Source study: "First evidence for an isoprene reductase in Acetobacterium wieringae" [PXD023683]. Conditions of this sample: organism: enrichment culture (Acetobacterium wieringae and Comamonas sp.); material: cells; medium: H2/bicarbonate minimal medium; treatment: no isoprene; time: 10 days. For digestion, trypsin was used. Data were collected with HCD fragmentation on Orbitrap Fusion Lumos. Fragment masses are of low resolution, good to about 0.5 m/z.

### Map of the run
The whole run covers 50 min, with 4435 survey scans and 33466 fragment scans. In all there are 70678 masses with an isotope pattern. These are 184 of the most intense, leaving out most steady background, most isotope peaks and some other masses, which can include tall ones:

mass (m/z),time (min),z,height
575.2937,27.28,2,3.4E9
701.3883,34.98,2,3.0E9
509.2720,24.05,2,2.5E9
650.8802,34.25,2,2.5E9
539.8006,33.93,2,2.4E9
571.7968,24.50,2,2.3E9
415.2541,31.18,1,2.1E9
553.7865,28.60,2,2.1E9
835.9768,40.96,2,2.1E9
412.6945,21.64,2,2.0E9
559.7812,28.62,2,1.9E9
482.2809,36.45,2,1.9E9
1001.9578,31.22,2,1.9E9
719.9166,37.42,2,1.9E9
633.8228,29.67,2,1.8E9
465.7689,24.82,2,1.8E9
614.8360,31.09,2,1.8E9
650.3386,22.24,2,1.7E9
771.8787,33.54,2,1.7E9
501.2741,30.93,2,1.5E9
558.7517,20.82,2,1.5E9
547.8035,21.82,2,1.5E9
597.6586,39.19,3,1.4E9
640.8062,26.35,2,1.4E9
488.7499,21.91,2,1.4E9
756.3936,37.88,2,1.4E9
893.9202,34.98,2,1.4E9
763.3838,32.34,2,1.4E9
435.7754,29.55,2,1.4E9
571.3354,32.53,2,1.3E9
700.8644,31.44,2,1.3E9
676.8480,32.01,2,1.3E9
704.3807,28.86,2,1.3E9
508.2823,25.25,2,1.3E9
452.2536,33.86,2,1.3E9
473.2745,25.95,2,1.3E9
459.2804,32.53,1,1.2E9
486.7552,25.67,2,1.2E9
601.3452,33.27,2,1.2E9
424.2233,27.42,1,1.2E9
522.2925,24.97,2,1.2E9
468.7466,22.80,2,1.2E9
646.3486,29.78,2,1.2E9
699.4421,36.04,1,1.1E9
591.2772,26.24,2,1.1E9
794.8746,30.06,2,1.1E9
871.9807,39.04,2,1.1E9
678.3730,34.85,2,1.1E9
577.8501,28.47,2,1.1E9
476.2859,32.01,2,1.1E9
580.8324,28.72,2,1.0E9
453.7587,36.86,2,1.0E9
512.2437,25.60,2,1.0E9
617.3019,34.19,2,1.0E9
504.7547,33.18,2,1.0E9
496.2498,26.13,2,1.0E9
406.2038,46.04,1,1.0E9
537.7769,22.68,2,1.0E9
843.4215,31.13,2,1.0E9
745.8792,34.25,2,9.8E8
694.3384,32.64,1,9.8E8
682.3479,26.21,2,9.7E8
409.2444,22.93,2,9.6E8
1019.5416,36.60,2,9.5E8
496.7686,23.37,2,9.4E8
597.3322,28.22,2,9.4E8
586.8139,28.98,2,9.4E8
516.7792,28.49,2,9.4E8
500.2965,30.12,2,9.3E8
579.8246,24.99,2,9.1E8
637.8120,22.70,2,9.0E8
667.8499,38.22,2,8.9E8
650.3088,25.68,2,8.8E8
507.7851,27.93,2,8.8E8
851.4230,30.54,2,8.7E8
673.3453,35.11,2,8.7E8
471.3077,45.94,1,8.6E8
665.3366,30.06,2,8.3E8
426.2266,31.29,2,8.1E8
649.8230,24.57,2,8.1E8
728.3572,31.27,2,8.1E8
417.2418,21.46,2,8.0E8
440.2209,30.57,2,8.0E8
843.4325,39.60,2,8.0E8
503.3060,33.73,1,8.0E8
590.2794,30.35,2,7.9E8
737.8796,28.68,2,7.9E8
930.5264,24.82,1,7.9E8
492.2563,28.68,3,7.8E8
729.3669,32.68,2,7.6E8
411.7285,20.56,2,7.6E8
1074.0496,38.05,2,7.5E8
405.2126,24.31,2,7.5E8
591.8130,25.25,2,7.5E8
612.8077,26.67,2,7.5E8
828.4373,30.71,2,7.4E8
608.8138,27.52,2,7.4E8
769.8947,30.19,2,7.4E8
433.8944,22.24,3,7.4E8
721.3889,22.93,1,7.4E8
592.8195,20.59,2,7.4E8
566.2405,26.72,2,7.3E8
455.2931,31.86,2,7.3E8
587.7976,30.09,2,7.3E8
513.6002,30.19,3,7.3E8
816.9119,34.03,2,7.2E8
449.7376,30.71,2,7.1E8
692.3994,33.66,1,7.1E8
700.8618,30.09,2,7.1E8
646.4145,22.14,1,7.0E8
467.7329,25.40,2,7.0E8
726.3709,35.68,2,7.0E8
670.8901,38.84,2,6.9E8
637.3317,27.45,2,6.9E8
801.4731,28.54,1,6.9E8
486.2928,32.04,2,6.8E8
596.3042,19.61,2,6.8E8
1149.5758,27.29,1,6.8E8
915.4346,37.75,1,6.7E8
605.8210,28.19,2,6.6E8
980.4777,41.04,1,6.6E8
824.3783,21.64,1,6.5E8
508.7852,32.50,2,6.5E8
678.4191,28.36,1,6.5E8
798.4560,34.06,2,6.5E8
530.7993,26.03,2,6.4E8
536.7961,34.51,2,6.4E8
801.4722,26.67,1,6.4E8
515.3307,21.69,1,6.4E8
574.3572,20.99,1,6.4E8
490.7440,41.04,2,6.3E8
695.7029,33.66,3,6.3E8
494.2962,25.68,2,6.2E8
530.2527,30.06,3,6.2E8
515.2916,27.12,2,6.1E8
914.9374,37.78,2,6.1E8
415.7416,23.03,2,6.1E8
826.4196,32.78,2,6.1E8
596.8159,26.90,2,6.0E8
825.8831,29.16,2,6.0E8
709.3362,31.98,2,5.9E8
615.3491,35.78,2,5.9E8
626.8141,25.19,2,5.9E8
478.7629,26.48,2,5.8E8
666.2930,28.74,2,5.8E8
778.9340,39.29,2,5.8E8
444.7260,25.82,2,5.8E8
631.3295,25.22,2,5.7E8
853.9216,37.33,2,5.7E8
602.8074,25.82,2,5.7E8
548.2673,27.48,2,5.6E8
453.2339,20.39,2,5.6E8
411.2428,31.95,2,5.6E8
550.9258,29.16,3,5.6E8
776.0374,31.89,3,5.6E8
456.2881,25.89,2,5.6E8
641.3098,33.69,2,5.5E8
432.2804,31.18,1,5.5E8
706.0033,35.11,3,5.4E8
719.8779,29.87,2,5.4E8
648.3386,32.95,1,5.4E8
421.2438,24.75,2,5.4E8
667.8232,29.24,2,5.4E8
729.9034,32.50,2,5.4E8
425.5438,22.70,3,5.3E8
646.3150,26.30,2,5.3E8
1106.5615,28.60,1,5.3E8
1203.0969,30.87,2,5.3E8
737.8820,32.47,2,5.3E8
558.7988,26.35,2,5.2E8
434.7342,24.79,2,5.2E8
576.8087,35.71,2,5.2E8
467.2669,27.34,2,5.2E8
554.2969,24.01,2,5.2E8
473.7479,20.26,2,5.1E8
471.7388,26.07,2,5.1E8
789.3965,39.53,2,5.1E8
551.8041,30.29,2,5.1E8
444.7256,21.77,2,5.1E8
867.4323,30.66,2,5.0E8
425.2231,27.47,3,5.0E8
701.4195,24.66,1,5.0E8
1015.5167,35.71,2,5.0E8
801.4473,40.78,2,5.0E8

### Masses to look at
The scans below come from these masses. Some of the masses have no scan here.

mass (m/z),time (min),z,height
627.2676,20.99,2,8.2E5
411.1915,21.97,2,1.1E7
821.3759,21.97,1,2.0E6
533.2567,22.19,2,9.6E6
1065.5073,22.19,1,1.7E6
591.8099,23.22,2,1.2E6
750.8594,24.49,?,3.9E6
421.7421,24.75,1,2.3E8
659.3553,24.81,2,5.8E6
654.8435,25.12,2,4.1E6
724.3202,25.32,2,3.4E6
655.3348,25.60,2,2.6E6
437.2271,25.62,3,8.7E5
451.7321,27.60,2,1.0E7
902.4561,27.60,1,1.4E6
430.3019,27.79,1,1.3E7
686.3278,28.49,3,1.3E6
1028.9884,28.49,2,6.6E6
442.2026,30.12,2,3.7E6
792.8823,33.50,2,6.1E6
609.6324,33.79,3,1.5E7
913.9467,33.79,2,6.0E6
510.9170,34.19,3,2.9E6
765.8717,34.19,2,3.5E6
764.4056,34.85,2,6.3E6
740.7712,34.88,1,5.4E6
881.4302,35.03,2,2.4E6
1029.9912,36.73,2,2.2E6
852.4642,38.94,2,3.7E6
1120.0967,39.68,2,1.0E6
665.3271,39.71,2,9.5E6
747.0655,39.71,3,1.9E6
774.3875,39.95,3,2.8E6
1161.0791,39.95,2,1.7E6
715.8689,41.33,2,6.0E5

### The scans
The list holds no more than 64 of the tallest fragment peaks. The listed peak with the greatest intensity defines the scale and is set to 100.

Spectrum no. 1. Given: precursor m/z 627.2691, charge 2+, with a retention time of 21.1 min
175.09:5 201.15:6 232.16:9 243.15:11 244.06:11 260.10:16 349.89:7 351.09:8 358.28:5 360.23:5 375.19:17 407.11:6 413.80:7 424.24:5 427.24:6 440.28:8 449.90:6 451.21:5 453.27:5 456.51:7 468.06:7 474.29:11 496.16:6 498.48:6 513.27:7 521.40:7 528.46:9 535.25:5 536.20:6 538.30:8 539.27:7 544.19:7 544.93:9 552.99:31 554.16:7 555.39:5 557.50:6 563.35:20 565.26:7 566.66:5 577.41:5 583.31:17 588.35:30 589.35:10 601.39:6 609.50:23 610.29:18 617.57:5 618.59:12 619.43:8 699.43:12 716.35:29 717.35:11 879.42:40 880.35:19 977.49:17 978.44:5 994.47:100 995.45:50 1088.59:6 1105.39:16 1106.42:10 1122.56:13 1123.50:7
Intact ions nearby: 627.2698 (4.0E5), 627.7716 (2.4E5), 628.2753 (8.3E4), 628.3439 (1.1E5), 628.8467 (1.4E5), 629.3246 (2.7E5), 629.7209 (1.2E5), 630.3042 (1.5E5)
Ion assignments: y1 175.09 | y3 360.23 | y4 474.29 | y5 588.35 | y6 716.35 | y7 879.42 | y7(2+) 440.28 | y8 994.47 | y9 1122.56 | b2 260.10 | b3 375.19 | b4 538.30 | y6-NH3 699.43 | y8-NH3 977.49 | y9-H2O(2+) 552.99 | b2-NH3 243.15 | b3-NH3 358.28 | y2 or a2 232.16 | prec-H2O(2+) 618.59 | y5 M+1 589.35 | y6 M+1 717.35 | y7 M+1 880.35 | y8-NH3 M+1 978.44 | y8 M+1 995.45 | y9 M+1 1123.50
Candidate: MQDYQNNQGR
Est. probability: 99%
Other possibilities: n/a

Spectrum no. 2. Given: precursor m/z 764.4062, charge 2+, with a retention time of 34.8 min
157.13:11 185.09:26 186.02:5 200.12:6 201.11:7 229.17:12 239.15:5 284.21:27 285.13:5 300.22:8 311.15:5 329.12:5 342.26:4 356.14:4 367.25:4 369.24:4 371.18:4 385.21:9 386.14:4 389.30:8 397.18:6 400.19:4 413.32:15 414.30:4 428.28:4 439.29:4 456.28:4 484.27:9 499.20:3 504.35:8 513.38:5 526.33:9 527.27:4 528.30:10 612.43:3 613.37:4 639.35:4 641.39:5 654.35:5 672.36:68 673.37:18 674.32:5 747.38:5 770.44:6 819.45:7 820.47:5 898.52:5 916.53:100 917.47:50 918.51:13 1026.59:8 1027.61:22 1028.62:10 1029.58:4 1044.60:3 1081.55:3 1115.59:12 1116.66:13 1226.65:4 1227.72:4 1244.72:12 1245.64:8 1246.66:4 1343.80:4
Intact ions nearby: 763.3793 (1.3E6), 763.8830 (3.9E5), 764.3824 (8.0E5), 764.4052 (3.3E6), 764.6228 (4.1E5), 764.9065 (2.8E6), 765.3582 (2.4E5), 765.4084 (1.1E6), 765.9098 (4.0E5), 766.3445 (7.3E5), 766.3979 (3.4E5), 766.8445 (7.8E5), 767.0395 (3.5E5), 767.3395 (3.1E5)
Ion assignments: y3 389.30 | y4 504.35 | y6 672.36 | y7 819.45 | y8 916.53 | y9 1044.60 | y10 1115.59 | y11 1244.72 | y12 1343.80 | b2 185.09 | b3 284.21 | b4 413.32 | b5 484.27 | b6 612.43 | y3-H2O 371.18 | y6-H2O 654.35 | y8-H2O 898.52 | y9-H2O 1026.59 | y9-NH3 1027.61 | y11-H2O 1226.65 | y11-NH3 1227.72 | a2 157.13 | a4 385.21 | a5 456.28 | b4 M+1 414.30 | y6 M+1 673.37 | y8 M+1 917.47 | y9-NH3 M+1 1028.62 | y11 M+1 1245.64
Candidate: ALVEAQPFPADLEK
Est. probability: 99%
Other possibilities: n/a

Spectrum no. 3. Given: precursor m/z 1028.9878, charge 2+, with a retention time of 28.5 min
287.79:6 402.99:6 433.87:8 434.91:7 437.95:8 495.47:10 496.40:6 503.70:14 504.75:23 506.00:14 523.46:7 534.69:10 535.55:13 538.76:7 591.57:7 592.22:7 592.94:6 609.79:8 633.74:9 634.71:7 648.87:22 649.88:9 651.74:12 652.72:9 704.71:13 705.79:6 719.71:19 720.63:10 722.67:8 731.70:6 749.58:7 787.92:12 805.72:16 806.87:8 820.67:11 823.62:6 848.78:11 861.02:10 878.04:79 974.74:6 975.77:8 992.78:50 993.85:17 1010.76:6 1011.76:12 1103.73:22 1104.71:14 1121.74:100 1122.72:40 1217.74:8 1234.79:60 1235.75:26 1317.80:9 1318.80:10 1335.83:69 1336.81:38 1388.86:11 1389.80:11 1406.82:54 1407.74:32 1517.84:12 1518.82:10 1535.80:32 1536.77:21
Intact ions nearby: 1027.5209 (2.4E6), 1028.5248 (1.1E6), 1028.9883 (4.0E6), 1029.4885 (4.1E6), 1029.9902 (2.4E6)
Ion assignments: y5 534.69 | y7 719.71 | y8 820.67 | y10 992.78 | y11 1121.74 | y12 1234.79 | y13 1335.83 | y14 1406.82 | y15 1535.80 | b6 651.74 | b7 722.67 | b8 823.62 | y10-H2O 974.74 | y10-NH3 975.77 | y11-H2O 1103.73 | y12-NH3 1217.74 | y13-H2O 1317.80 | y13-NH3 1318.80 | y14-H2O 1388.86 | y15-H2O 1517.84 | b8-H2O 805.72 | y7 M+1 720.63 | b8-H2O M+1 806.87 | y10 M+1 993.85 | y11-H2O M+1 1104.71 | y11 M+1 1122.72 | y12 M+1 1235.75 | y13 M+1 1336.81 | y14-H2O M+1 1389.80 | y14 M+1 1407.74 | y15-H2O M+1 1518.82 | y15 M+1 1536.77
Candidate: LTSGYEATIEDGTANTNTAK
Est. probability: 99%
Other possibilities: n/a

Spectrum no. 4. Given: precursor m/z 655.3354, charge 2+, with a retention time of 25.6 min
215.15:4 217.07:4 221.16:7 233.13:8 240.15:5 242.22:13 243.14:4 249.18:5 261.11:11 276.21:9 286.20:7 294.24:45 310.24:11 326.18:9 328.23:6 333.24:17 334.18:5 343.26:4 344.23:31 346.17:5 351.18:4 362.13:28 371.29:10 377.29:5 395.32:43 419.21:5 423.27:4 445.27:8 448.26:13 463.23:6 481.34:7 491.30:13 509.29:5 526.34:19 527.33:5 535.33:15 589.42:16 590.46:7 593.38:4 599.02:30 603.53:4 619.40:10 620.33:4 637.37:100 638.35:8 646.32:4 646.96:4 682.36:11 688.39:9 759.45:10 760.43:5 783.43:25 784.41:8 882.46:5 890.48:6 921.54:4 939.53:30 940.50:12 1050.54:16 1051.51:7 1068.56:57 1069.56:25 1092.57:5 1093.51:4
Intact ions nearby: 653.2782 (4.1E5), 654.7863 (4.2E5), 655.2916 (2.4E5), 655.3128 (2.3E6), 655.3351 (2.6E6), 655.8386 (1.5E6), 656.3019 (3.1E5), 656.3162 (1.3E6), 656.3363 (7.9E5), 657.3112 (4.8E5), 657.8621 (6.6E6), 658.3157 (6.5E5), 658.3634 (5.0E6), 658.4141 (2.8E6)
Ion assignments: y2 276.21 | y3 333.24 | y4 448.26 | y5 535.33 | y6 682.36 | y7 783.43 | y8 882.46 | y9 939.53 | y10 1068.56 | y11(2+) 599.02 | b2 242.22 | b3 371.29 | b5 527.33 | y9-H2O 921.54 | y10-H2O 1050.54 | b5-H2O 509.29 | a3 343.26 | y7 M+1 784.41 | y9 M+1 940.50 | y10 M+1 1069.56
Candidate: LKEGVTFSN(deam)GEK
Est. probability: 95%
Other possibilities: n/a

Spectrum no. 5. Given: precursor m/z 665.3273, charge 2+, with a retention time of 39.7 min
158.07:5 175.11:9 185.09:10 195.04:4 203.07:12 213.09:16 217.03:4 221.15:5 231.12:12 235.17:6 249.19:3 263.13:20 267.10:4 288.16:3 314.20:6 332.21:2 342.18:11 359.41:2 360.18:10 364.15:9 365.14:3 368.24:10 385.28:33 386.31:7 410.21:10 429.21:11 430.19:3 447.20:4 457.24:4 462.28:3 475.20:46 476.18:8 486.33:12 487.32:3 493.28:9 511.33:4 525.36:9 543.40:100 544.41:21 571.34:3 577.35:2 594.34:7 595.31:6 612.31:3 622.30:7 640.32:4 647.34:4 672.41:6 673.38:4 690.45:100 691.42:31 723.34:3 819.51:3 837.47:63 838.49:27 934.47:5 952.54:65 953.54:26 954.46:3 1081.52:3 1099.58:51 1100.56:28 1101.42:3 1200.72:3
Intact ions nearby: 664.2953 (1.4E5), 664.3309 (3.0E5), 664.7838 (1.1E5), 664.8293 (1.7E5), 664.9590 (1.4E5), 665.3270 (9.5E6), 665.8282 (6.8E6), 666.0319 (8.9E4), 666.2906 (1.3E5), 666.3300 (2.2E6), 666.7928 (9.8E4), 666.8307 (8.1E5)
Ion assignments: y1 175.11 | y2 288.16 | y3 385.28 | y4 486.33 | y5 543.40 | y6 690.45 | y7 837.47 | y8 952.54 | y9 1099.58 | y10 1200.72 | b2 231.12 | b4 493.28 | b5 640.32 | y1-NH3 158.07 | y3-NH3 368.24 | y5-H2O 525.36 | y6-H2O 672.41 | y7-H2O 819.51 | y7-H2O(2+) 410.21 | y8-H2O 934.47 | y9-H2O 1081.52 | b2-H2O 213.09 | b3-H2O 360.18 | b4-H2O 475.20 | b5-H2O 622.30 | a2 203.07 | a5 612.31 | y3 M+1 386.31 | b4-H2O M+1 476.18 | y4 M+1 487.32 | y5 M+1 544.41 | y6 M+1 691.42 | y7 M+1 838.49 | y8 M+1 953.54 | y9 M+1 1100.56
Candidate: ETFDFFGTPIR
Est. probability: 99%
Other possibilities: n/a

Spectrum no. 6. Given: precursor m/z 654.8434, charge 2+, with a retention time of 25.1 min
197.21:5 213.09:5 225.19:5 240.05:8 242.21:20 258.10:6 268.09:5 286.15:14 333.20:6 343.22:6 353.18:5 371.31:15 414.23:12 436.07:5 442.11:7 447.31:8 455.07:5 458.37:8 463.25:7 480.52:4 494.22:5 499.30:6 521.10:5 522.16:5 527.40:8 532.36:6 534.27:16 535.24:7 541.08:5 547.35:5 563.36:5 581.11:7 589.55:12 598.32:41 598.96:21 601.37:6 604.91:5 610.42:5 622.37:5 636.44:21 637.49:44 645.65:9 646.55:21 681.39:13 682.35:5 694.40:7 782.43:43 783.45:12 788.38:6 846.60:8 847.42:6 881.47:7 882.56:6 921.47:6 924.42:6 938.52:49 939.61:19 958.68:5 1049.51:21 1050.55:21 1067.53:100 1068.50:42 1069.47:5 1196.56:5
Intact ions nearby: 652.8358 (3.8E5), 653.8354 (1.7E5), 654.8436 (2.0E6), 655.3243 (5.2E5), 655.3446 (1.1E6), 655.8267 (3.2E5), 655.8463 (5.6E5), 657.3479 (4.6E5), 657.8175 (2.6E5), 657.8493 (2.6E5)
Against scan 4, the neutral mass is about 0.98 Da lighter. The peaks in common include that scan's b2, b3, b5 and y3.
Ion assignments: y3 333.20 | y4 447.31 | y5 534.27 | y6 681.39 | y7 782.43 | y8 881.47 | y9 938.52 | y10 1067.53 | y11(2+) 598.32 | b2 242.21 | b3 371.31 | b5 527.40 | y9-NH3 921.47 | y10-H2O 1049.51 | y11-H2O(2+) 589.55 | b2-NH3 225.19 | b3-H2O 353.18 | b6-H2O 610.42 | b9-H2O 958.68 | a3 343.22 | a5 499.30 | prec-H2O(2+) 645.65 | y5 M+1 535.24 | y6 M+1 682.35 | y7 M+1 783.45 | y9 M+1 939.61 | y10 M+1 1068.50
Candidate: LKEGVTFSNGEK
Est. probability: 99%
Other possibilities: n/a

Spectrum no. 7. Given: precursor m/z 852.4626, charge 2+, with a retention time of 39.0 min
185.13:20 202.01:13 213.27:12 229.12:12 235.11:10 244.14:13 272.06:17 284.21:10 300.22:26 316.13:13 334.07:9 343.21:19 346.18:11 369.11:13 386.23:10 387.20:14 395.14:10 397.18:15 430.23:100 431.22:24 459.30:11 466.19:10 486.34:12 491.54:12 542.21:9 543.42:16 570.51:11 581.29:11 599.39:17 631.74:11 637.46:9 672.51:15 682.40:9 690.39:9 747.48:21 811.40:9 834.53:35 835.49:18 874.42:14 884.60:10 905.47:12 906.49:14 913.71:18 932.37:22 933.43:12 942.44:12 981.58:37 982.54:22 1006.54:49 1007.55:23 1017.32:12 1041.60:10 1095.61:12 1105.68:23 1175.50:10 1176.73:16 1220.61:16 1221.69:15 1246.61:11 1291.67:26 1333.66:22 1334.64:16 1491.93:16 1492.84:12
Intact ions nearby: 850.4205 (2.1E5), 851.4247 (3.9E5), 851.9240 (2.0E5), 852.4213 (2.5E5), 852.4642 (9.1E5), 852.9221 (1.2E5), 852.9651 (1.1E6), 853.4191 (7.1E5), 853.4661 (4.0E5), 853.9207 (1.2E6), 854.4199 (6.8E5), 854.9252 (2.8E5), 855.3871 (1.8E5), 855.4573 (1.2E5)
Ion assignments: y4 430.23 | y5 543.42 | y6 690.39 | y7 747.48 | y8 834.53 | y9 905.47 | y10 1006.54 | y11 1105.68 | y12 1176.73 | y13 1291.67 | y15 1491.93 | b2 213.27 | b3 300.22 | b6 599.39 | y4 M+1 431.22 | y8 M+1 835.49 | y10 M+1 1007.55 | y15 M+1 1492.84
Candidate: LVSLDAVTASGFLPADK
Est. probability: 99%
Other possibilities: n/a

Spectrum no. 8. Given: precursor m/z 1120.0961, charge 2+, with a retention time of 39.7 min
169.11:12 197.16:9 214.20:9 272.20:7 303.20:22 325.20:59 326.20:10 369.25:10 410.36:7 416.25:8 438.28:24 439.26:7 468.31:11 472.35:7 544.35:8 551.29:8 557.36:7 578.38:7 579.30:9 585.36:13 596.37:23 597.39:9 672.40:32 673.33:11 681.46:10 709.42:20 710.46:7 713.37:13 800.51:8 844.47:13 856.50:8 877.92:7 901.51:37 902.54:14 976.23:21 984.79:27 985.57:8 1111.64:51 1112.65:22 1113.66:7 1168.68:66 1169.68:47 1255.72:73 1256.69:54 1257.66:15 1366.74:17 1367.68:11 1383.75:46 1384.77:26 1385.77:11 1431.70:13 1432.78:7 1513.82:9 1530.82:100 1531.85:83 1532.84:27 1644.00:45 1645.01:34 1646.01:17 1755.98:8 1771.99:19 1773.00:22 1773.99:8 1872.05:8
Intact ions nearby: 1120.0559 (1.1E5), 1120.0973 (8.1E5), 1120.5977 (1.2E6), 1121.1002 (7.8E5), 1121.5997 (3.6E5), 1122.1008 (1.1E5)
Ion assignments: y3 303.20 | y4 416.25 | y5 544.35 | y6 672.40 | y8 844.47 | y9 901.51 | y11 1111.64 | y12 1168.68 | y13 1255.72 | y14 1383.75 | y15 1530.82 | y16 1644.00 | y17 1771.99 | b3 272.20 | b4 369.25 | b5 468.31 | b6 596.37 | b7 709.42 | b8 856.50 | y14-NH3 1366.74 | y15-NH3 1513.82 | b6-H2O 578.38 | b6-NH3 579.30 | a7 681.46 | y19(2+) or b9 984.79 | b6 M+1 597.39 | y6 M+1 673.33 | b7 M+1 710.46 | y9 M+1 902.54 | y11 M+1 1112.65 | y12 M+1 1169.68 | y13 M+1 1256.69 | y14-NH3 M+1 1367.68 | y14 M+1 1384.77 | y15 M+1 1531.85 | y16 M+1 1645.01 | y17 M+1 1773.00
Candidate: TGLPVQIFQSGPLGGDQQIGAR
Est. probability: 99%
Other possibilities: n/a

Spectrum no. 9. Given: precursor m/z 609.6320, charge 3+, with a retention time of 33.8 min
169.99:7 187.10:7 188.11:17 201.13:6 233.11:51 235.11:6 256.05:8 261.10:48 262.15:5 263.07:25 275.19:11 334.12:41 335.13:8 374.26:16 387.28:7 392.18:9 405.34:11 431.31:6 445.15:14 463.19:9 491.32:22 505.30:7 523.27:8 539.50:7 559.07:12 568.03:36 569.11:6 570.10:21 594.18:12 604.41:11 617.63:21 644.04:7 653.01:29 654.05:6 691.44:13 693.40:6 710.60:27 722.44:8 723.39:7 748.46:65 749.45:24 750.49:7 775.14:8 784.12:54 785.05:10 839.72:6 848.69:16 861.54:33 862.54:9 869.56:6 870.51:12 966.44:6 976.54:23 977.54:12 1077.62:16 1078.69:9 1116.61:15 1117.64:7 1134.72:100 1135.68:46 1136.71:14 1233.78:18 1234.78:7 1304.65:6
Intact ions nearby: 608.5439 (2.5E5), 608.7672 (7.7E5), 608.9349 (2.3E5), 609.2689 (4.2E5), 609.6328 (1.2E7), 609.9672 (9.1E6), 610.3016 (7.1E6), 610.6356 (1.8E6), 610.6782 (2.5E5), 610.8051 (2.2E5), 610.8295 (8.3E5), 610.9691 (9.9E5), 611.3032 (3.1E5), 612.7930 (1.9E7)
Ion assignments: y2 275.19 | y4 491.32 | y5 604.41 | y6 691.44 | y7 748.46 | y8 861.54 | y8(2+) 431.31 | y9 976.54 | y10 1077.62 | y10(2+) 539.50 | y11 1134.72 | y11(2+) 568.03 | y12 1233.78 | y12(2+) 617.63 | y13 1304.65 | y13(2+) 653.01 | y14(2+) 710.60 | y15(2+) 784.12 | y16(2+) 848.69 | b2 261.10 | b4 523.27 | b5 594.18 | b6 693.40 | b9 966.44 | y3-NH3 387.28 | y11-H2O 1116.61 | y11-H2O(2+) 559.07 | y13-H2O(2+) 644.04 | b4-H2O 505.30 | a2 233.11 | a7 722.44 | y7 M+1 749.45 | y8 M+1 862.54 | y9 M+1 977.54 | y10 M+1 1078.69 | y11 M+1 1135.68 | y12 M+1 1234.78
Candidate: MEFDAVGTDLGSISEKK
Est. probability: 99%
Other possibilities: n/a

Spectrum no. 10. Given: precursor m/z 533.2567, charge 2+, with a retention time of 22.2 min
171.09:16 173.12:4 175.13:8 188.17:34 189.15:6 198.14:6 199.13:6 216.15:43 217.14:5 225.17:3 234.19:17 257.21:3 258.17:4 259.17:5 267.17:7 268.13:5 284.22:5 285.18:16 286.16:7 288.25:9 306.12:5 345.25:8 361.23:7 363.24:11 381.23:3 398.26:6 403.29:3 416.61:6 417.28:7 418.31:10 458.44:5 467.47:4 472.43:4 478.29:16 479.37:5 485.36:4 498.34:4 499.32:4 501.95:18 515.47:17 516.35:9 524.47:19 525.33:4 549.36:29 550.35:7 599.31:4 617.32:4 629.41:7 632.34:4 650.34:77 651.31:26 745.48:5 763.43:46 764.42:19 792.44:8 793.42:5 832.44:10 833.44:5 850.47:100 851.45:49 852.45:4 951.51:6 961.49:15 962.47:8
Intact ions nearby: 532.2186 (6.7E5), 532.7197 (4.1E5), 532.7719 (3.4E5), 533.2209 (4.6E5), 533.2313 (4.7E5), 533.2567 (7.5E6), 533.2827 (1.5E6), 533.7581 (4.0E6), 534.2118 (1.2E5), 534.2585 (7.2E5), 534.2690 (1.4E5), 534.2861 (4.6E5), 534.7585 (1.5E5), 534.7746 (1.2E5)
Ion assignments: y2 234.19 | y3 363.24 | y4 478.29 | y5 549.36 | y6 650.34 | y7 763.43 | y8 850.47 | y9 951.51 | b2 216.15 | b8 832.44 | y3-H2O 345.25 | y6-H2O 632.34 | y7-H2O 745.48 | b2-H2O 198.14 | b3-H2O 285.18 | b4-H2O 398.26 | b5-H2O 499.32 | a2 188.17 | prec-H2O(2+) 524.47 | y4 M+1 479.37 | y5 M+1 550.35 | y6 M+1 651.31 | y7 M+1 764.42 | y8 M+1 851.45
Candidate: NTSLTADESK
Est. probability: 99%
Other possibilities: n/a

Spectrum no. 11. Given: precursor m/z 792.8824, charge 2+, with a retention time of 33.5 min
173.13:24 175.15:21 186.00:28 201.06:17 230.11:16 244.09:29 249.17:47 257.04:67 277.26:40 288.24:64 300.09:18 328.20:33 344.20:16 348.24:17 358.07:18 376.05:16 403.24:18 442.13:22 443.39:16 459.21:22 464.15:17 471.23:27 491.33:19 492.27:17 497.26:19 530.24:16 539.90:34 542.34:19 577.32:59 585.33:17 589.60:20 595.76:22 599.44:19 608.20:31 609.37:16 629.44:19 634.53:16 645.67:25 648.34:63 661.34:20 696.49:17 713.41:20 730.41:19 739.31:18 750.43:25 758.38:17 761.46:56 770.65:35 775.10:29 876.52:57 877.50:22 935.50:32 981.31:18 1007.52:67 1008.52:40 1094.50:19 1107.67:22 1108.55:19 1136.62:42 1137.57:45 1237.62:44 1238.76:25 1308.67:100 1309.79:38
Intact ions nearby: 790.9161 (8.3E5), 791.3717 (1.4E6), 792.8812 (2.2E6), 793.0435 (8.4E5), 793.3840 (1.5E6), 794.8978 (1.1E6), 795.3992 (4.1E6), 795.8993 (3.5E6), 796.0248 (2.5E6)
Ion assignments: y1 175.15 | y2 288.24 | y3 403.24 | y5 577.32 | y6 648.34 | y7 761.46 | y8 876.52 | y9 1007.52 | y10 1136.62 | y11 1237.62 | y12 1308.67 | b2 277.26 | b3 348.24 | a2 249.17 | y8 M+1 877.50 | y11 M+1 1238.76 | y12 M+1 1309.79
Candidate: LYATEMDIASSDIR
Est. probability: 99%
Other possibilities: n/a

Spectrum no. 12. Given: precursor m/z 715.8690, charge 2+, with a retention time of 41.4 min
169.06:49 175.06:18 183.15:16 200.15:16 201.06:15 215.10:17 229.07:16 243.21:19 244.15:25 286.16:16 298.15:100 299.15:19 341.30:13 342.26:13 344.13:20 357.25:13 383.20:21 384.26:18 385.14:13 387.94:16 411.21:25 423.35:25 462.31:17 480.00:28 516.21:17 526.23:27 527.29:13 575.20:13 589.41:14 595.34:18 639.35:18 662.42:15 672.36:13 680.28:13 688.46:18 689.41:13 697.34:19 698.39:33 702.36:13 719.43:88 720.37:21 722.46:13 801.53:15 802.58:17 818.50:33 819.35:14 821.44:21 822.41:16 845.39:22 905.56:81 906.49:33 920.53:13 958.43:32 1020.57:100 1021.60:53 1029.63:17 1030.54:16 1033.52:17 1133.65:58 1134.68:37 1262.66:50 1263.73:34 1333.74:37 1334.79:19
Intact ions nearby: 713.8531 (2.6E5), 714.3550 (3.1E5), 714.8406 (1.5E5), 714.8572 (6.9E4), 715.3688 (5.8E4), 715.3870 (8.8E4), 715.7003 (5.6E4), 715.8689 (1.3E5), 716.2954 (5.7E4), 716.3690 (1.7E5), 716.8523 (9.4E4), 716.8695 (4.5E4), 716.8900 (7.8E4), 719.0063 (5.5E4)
Ion assignments: y1 175.06 | y4 462.31 | y6 662.42 | y7 719.43 | y8 818.50 | y9 905.56 | y10 1020.57 | y11 1133.65 | y12 1262.66 | y13 1333.74 | b2 169.06 | b3 298.15 | b4 411.21 | b5 526.23 | y7-NH3 702.36 | b6-H2O 595.34 | a4 383.20 | b5 M+1 527.29 | y7 M+1 720.37 | y8 M+1 819.35 | y9 M+1 906.49 | y10 M+1 1021.60 | y11 M+1 1134.68 | y12 M+1 1263.73 | y13 M+1 1334.79
Candidate: PAEIDSVGSLGVMR
Est. probability: 99%
Other possibilities: n/a

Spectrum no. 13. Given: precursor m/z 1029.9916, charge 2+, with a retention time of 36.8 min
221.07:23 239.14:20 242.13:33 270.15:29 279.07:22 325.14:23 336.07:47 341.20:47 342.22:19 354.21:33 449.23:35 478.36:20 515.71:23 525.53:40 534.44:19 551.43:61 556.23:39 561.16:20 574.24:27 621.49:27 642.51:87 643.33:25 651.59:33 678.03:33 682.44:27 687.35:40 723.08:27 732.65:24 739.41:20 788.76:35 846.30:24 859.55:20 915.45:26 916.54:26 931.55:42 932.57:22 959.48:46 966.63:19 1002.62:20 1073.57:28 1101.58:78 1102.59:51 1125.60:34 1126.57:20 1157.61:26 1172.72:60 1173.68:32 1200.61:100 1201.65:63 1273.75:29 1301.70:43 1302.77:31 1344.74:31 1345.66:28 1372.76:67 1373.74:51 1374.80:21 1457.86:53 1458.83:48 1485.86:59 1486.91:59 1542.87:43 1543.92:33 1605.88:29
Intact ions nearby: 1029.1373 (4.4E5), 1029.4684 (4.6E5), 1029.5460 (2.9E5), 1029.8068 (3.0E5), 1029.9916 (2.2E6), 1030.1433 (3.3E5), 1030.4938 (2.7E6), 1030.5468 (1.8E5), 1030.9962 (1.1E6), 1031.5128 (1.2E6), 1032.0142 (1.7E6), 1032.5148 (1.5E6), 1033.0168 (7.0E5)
Ion assignments: y2 239.14 | y3 354.21 | y5 574.24 | y6 687.35 | y8 859.55 | b7 846.30 | b8 959.48 | b10 1101.58 | b10(2+) 551.43 | b11 1200.61 | b12 1301.70 | b12(2+) 651.59 | b13 1372.76 | b14 1485.86 | b15 1542.87 | y2-H2O 221.07 | a8 931.55 | a10 1073.57 | a12 1273.75 | b10 M+1 1102.59 | b11 M+1 1201.65 | b12 M+1 1302.77 | b13 M+1 1373.74 | b14 M+1 1486.91 | b15 M+1 1543.92
Candidate: AYPDRENIAAVTALGYDGY
Est. probability: 99%
Other possibilities: n/a

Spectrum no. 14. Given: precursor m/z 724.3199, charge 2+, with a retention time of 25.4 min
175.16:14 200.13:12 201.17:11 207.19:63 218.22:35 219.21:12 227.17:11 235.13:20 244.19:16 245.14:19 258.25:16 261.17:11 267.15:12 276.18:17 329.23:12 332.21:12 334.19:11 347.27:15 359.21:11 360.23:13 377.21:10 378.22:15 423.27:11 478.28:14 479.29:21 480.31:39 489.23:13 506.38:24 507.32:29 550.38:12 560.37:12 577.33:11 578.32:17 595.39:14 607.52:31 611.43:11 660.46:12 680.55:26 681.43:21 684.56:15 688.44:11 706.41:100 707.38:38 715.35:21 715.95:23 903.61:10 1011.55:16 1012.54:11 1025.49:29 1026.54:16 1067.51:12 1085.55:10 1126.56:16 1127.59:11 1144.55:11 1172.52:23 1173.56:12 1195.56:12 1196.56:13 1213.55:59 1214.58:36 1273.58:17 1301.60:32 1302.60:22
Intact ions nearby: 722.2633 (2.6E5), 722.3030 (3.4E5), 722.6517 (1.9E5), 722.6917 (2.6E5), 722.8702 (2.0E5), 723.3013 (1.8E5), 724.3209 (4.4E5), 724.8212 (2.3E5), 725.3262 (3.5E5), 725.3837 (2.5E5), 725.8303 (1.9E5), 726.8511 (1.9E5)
Ion assignments: y2 276.18 | y3 423.27 | y8 1011.55 | y9 1126.56 | y10 1213.55 | y10(2+) 607.52 | b2 235.13 | b9 1025.49 | b10 1172.52 | b11 1301.60 | y10-H2O 1195.56 | y10-NH3 1196.56 | a2 207.19 | a10 1144.55 | a11 1273.58 | y8(2+) or b5-H2O 506.38 | prec-H2O(2+) 715.35 | y8 M+1 1012.54 | b9 M+1 1026.54 | y9 M+1 1127.59 | b10 M+1 1173.56 | y10 M+1 1214.58 | b11 M+1 1302.60
Candidate: SFSDSSREEFEK
Est. probability: 99%
Other possibilities: n/a

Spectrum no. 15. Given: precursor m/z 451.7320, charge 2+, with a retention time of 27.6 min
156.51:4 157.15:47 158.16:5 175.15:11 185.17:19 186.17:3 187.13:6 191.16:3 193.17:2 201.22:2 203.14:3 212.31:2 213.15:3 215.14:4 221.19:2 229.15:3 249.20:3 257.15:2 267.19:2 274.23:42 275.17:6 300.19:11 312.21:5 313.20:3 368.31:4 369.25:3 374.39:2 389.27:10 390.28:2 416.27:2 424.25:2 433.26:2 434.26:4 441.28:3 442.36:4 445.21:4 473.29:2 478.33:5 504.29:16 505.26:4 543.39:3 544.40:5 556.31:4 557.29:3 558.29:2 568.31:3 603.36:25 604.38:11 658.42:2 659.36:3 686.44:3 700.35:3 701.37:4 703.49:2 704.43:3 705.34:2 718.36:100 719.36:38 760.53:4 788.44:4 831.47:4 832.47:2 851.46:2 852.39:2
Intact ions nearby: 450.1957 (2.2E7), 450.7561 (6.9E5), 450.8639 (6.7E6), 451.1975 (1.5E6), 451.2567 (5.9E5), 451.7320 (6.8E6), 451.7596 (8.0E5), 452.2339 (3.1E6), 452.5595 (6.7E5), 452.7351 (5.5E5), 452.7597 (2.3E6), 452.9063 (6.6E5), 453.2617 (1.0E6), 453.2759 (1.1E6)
Ion assignments: y1 175.15 | y2 274.23 | y3 389.27 | y4 504.29 | y5 603.36 | y6 718.36 | y7 831.47 | b2 185.17 | b3 300.19 | y2-NH3 257.15 | y6-NH3 701.37 | a2 or y1-H2O 157.15 | y3 M+1 390.28 | y4 M+1 505.26 | y5 M+1 604.38 | y6 M+1 719.36 | y7 M+1 832.47
Candidate: ALDVDDVR
Est. probability: 99%
Other possibilities: n/a

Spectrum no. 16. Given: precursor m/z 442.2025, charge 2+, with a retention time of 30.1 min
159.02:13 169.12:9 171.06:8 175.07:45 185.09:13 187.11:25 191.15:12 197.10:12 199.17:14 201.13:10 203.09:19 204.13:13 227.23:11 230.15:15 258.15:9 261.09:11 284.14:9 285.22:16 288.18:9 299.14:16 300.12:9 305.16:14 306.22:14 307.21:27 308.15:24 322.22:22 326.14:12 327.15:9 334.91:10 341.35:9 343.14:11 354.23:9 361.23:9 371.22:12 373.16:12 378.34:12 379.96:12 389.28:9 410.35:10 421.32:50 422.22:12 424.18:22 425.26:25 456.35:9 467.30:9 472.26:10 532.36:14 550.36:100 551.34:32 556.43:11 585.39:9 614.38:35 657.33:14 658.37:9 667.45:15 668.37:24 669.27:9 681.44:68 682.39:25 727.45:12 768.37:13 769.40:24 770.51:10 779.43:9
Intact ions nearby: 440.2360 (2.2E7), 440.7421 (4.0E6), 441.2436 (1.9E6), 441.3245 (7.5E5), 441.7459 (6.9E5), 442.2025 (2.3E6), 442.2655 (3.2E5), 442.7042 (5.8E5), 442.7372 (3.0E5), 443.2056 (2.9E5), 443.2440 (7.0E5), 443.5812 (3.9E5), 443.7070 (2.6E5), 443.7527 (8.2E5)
Ion assignments: y2 322.22 | y3 421.32 | y4 550.36 | y5 681.44 | y5(2+) 341.35 | y6 768.37 | b2 203.09 | y2-NH3 305.16 | y4-H2O 532.36 | b2-H2O 185.09 | a3 306.22 | a2 or y1 175.07 | y3 M+1 422.22 | y4 M+1 551.34 | y5 M+1 682.39
Candidate: DSMEVFR
Est. probability: 99%
Other possibilities: n/a

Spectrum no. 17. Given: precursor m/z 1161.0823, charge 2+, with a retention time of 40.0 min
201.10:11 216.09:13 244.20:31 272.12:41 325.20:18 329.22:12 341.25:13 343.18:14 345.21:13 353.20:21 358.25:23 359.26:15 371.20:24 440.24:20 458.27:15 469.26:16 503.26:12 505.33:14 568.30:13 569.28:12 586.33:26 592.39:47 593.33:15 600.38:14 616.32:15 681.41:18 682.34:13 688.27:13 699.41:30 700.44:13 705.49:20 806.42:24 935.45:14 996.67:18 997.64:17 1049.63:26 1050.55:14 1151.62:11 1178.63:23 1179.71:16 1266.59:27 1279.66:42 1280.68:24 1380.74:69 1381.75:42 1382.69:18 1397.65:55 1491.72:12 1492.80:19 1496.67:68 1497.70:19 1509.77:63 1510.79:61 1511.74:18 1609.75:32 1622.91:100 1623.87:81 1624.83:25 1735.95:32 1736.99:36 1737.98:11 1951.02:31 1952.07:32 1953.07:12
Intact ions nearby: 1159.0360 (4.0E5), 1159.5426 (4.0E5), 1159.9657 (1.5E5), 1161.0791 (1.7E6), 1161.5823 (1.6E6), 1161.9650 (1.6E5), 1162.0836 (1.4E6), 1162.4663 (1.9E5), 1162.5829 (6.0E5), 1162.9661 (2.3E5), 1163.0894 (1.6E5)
Ion assignments: y3 358.25 | y4 505.33 | y5 592.39 | y6 705.49 | y7 806.42 | y8 935.45 | y9 1049.63 | y10 1178.63 | y11 1279.66 | y12 1380.74 | y13 1509.77 | y14 1622.91 | y15 1735.95 | y17 1951.02 | b2 201.10 | b3 272.12 | b4 371.20 | b5 458.27 | b6 586.33 | b7 699.41 | y3-NH3 341.25 | y13-H2O 1491.72 | y13-NH3 1492.80 | b4-H2O 353.20 | b5-H2O 440.24 | b6-H2O 568.30 | b7-H2O 681.41 | a4 343.18 | y2 or a3 244.20 | y5 M+1 593.33 | b7 M+1 700.44 | y9 M+1 1050.55 | y10 M+1 1179.71 | y11 M+1 1280.68 | y12 M+1 1381.75 | y13 M+1 1510.79 | y14 M+1 1623.87 | y15 M+1 1736.99 | y17 M+1 1952.07
Candidate: EAAVSQILETTENETLSFNPK
Est. probability: 99%
Other possibilities: n/a

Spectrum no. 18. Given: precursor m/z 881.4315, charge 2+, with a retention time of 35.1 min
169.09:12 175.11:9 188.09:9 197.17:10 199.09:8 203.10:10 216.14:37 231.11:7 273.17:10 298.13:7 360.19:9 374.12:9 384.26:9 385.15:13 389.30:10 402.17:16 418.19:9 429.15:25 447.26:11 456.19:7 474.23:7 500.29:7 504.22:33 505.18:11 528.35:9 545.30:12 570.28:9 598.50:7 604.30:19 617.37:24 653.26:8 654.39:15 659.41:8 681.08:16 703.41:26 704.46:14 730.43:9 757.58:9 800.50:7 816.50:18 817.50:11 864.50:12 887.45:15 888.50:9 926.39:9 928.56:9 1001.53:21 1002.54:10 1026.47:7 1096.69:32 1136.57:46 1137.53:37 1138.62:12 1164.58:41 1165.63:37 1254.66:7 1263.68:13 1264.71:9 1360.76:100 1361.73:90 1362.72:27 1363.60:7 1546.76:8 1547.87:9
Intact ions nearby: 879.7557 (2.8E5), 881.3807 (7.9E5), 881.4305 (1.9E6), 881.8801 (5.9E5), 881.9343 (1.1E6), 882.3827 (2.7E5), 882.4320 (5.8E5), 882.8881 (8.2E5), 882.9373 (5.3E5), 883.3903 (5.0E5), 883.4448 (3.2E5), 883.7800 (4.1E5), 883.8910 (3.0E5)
Ion assignments: y1 175.11 | y3 418.19 | y4 604.30 | y5 703.41 | y6 816.50 | y7 887.45 | y8 1001.53 | y9 1164.58 | y10 1263.68 | y11 1360.76 | y11(2+) 681.08 | y13 1546.76 | b2 216.14 | b3 273.17 | b4 402.17 | b6 598.50 | b2-NH3 199.09 | b4-H2O 384.26 | b4-NH3 385.15 | a2 188.09 | a4 374.12 | a6 570.28 | y5 M+1 704.46 | y6 M+1 817.50 | y7 M+1 888.50 | y8 M+1 1002.54 | y9 M+1 1165.63 | y10 M+1 1264.71 | y11 M+1 1361.73 | y13 M+1 1547.87
Candidate: NTGEPVYNAIVWQDR
Est. probability: 99%
Other possibilities: n/a

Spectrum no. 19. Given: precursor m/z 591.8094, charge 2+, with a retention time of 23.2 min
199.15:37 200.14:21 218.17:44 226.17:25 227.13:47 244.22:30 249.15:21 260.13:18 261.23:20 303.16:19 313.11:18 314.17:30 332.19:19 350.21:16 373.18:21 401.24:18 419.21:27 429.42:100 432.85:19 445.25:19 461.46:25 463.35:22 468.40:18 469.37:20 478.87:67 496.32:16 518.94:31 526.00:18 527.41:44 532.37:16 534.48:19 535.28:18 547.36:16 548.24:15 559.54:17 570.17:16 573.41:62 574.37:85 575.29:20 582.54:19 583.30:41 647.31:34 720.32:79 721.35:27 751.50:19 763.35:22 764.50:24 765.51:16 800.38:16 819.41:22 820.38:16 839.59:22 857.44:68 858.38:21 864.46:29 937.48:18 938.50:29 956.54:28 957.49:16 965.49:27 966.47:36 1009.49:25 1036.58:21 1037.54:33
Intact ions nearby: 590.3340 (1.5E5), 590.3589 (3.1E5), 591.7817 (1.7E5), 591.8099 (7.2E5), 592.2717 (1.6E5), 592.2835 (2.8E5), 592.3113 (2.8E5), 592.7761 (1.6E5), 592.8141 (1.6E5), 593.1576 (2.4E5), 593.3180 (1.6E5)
Ion assignments: y2 261.23 | y4 419.21 | y6(2+) 332.19 | y7 720.32 | y8 857.44 | y8(2+) 429.42 | y9 956.54 | y9(2+) 478.87 | b2 227.13 | b4 463.35 | b7 764.50 | b10 1036.58 | b10(2+) 518.94 | y4-H2O 401.24 | b4-H2O 445.25 | a2 199.15 | prec-H2O(2+) 583.30 | y7 M+1 721.35 | y8 M+1 858.38 | y9 M+1 957.49
Candidate: LLVHGEDTGNK
Est. probability: 99%
Other possibilities: n/a

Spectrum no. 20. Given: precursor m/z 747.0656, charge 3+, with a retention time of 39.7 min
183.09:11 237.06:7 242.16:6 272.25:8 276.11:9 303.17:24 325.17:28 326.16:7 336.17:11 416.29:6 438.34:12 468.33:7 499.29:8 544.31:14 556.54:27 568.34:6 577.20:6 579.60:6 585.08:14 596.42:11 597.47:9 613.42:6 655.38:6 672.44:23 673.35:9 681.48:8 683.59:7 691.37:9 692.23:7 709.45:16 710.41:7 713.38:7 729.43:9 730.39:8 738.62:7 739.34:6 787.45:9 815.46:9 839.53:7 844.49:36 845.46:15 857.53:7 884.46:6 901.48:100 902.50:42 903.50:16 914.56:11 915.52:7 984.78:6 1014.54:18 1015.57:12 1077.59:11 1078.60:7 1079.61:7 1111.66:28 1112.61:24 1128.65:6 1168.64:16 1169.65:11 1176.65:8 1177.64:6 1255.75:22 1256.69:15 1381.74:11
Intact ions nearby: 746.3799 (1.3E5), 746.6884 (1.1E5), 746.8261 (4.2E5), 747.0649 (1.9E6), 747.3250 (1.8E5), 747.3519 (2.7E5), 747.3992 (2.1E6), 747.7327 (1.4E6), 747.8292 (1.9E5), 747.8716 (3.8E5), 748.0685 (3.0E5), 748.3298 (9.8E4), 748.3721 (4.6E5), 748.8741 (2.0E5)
Same neutral mass as scan 8, in a different charge state and at about the same time. Recurring here: that scan's y4, y5, y6, y8, y9, y11, y12 and y13.
Ion assignments: y3 303.17 | y4 416.29 | y5 544.31 | y6 672.44 | y7 787.45 | y8 844.49 | y9 901.48 | y10 1014.54 | y11 1111.66 | y11(2+) 556.54 | y12 1168.64 | y12(2+) 585.08 | y13 1255.75 | y19(2+) 984.78 | b3 272.25 | b5 468.33 | b6 596.42 | b7 709.45 | b11 1128.65 | b12(2+) 613.42 | y6-NH3 655.38 | y9-NH3 884.46 | b7-H2O 691.37 | a6 568.34 | a7 681.48 | y6 M+1 673.35 | b7 M+1 710.41 | y8 M+1 845.46 | y9 M+1 902.50 | y10 M+1 1015.57 | y11 M+1 1112.61 | y12 M+1 1169.65 | y13 M+1 1256.69
Candidate: TGLPVQIFQSGPLGGDQQIGAR
Est. probability: 99%
Other possibilities: n/a

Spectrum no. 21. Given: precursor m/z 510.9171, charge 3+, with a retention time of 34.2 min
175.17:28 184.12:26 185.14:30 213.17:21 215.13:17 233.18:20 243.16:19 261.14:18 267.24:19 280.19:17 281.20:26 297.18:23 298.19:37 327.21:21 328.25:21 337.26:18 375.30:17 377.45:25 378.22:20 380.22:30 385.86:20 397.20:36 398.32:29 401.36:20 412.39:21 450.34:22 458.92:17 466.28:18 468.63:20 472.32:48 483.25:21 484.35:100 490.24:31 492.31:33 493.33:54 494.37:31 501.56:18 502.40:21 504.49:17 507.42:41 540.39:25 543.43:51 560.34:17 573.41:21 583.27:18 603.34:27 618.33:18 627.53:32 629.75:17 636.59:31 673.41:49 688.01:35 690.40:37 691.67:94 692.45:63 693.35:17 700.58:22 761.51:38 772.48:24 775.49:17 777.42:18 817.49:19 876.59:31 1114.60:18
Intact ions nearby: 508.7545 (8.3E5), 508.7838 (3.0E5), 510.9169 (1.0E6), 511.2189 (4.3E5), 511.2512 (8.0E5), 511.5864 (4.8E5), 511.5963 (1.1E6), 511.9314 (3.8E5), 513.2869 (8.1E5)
Ion assignments: y1 175.17 | y3 401.36 | y4 472.32 | y5 543.43 | y6 690.40 | y7 761.51 | y8 876.59 | y9(2+) 507.42 | y11(2+) 636.59 | y12(2+) 700.58 | b5(2+) 328.25 | b6(2+) 385.86 | b2-NH3 243.16 | b7-H2O(2+) 412.39
Candidate: MQEEHDAFAAILR
Est. probability: 99%
Other possibilities: n/a

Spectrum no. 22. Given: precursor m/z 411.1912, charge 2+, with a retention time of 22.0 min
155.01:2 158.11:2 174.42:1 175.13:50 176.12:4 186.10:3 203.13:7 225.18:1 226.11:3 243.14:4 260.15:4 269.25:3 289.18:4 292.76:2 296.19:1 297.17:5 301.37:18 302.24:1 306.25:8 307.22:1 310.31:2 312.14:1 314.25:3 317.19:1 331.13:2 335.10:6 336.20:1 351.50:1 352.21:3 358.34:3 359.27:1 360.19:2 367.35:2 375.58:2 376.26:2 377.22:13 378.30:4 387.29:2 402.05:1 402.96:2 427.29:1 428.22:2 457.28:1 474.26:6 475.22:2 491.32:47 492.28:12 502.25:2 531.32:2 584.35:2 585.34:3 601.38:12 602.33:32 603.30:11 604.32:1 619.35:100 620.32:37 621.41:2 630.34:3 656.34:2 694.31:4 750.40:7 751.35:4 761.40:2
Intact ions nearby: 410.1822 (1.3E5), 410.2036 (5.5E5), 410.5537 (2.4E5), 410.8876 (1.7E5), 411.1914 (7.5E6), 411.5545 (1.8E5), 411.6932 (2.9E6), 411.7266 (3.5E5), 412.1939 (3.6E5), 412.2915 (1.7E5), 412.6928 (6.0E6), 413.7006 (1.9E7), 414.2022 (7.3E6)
Ion assignments: y2 306.25 | y3 377.22 | y4 491.32 | y5 619.35 | y6 750.40 | b2 203.13 | y2-NH3 289.18 | y4-NH3 474.26 | y5-H2O 601.38 | y5-NH3 602.33 | b3-NH3 314.25 | b6-NH3 630.34 | y1 or a2 175.13 | y3 M+1 378.30 | y4-NH3 M+1 475.22 | y4 M+1 492.28 | y5-NH3 M+1 603.30 | y5 M+1 620.32 | y6 M+1 751.35
Candidate: AMQNAMR
Est. probability: 99%
Other possibilities: n/a

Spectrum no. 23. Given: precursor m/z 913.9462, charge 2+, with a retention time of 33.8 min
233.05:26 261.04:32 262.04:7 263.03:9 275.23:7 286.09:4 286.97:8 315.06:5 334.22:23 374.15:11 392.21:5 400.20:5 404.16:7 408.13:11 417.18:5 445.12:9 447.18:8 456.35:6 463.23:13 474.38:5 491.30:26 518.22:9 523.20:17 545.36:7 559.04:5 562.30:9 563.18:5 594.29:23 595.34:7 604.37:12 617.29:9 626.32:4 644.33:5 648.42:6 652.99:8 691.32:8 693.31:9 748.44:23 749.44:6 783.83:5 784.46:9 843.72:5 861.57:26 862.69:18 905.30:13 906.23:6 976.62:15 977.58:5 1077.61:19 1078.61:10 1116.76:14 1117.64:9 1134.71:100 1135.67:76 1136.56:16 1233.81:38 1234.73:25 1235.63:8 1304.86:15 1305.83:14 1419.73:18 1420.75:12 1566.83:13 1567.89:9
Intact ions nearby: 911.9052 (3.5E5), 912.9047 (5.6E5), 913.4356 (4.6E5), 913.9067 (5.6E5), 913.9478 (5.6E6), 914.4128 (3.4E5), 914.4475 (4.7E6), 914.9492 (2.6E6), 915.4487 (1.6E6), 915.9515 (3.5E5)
Same neutral mass as scan 9, in a different charge state and at about the same time. Shared peaks include that scan's y9, y10, y11, y12, y12(2+), y13, y13(2+) and y15(2+).
Ion assignments: y2 275.23 | y3 404.16 | y4 491.30 | y5 604.37 | y6 691.32 | y7 748.44 | y8 861.57 | y9 976.62 | y10 1077.61 | y11 1134.71 | y12 1233.81 | y12(2+) 617.29 | y13 1304.86 | y13(2+) 652.99 | y14 1419.73 | y15 1566.83 | y15(2+) 783.83 | b2 261.04 | b3 408.13 | b4 523.20 | b5 594.29 | b6 693.31 | b11 1136.56 | y4-NH3 474.38 | a2 233.05 | prec-H2O(2+) 905.30 | b5 M+1 595.34 | y7 M+1 749.44 | y8 M+1 862.69 | y9 M+1 977.58 | y10 M+1 1078.61 | y11 M+1 1135.67 | y12 M+1 1234.73 | y13 M+1 1305.83 | y14 M+1 1420.75 | y15 M+1 1567.89
Candidate: MEFDAVGTDLGSISEKK
Est. probability: 99%
Other possibilities: n/a

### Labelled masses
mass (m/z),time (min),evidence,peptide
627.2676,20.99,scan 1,MQDYQNNQGR
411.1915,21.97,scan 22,AMQNAMR
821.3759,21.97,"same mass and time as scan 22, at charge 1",AMQNAMR
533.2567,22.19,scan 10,NTSLTADESK
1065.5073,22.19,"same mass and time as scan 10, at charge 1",NTSLTADESK
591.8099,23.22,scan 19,LLVHGEDTGNK
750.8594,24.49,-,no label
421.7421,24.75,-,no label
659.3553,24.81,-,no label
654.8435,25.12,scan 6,LKEGVTFSNGEK
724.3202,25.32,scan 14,SFSDSSREEFEK
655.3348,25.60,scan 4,LKEGVTFSN(deam)GEK
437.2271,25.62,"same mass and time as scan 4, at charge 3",LKEGVTFSN(deam)GEK
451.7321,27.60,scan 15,ALDVDDVR
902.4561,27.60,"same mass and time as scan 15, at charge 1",ALDVDDVR
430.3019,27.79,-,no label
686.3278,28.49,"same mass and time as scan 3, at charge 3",LTSGYEATIEDGTANTNTAK
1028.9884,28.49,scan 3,LTSGYEATIEDGTANTNTAK
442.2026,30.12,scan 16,DSMEVFR
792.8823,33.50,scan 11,LYATEMDIASSDIR
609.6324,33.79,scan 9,MEFDAVGTDLGSISEKK
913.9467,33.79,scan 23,MEFDAVGTDLGSISEKK
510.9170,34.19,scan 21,MQEEHDAFAAILR
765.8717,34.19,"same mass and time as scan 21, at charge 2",MQEEHDAFAAILR
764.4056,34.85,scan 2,ALVEAQPFPADLEK
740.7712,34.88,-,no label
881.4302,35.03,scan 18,NTGEPVYNAIVWQDR
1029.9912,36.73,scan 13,AYPDRENIAAVTALGYDGY
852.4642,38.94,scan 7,LVSLDAVTASGFLPADK
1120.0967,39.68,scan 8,TGLPVQIFQSGPLGGDQQIGAR
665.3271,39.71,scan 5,ETFDFFGTPIR
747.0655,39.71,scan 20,TGLPVQIFQSGPLGGDQQIGAR
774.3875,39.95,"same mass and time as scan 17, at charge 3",EAAVSQILETTENETLSFNPK
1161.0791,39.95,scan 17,EAAVSQILETTENETLSFNPK
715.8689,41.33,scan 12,PAEIDSVGSLGVMR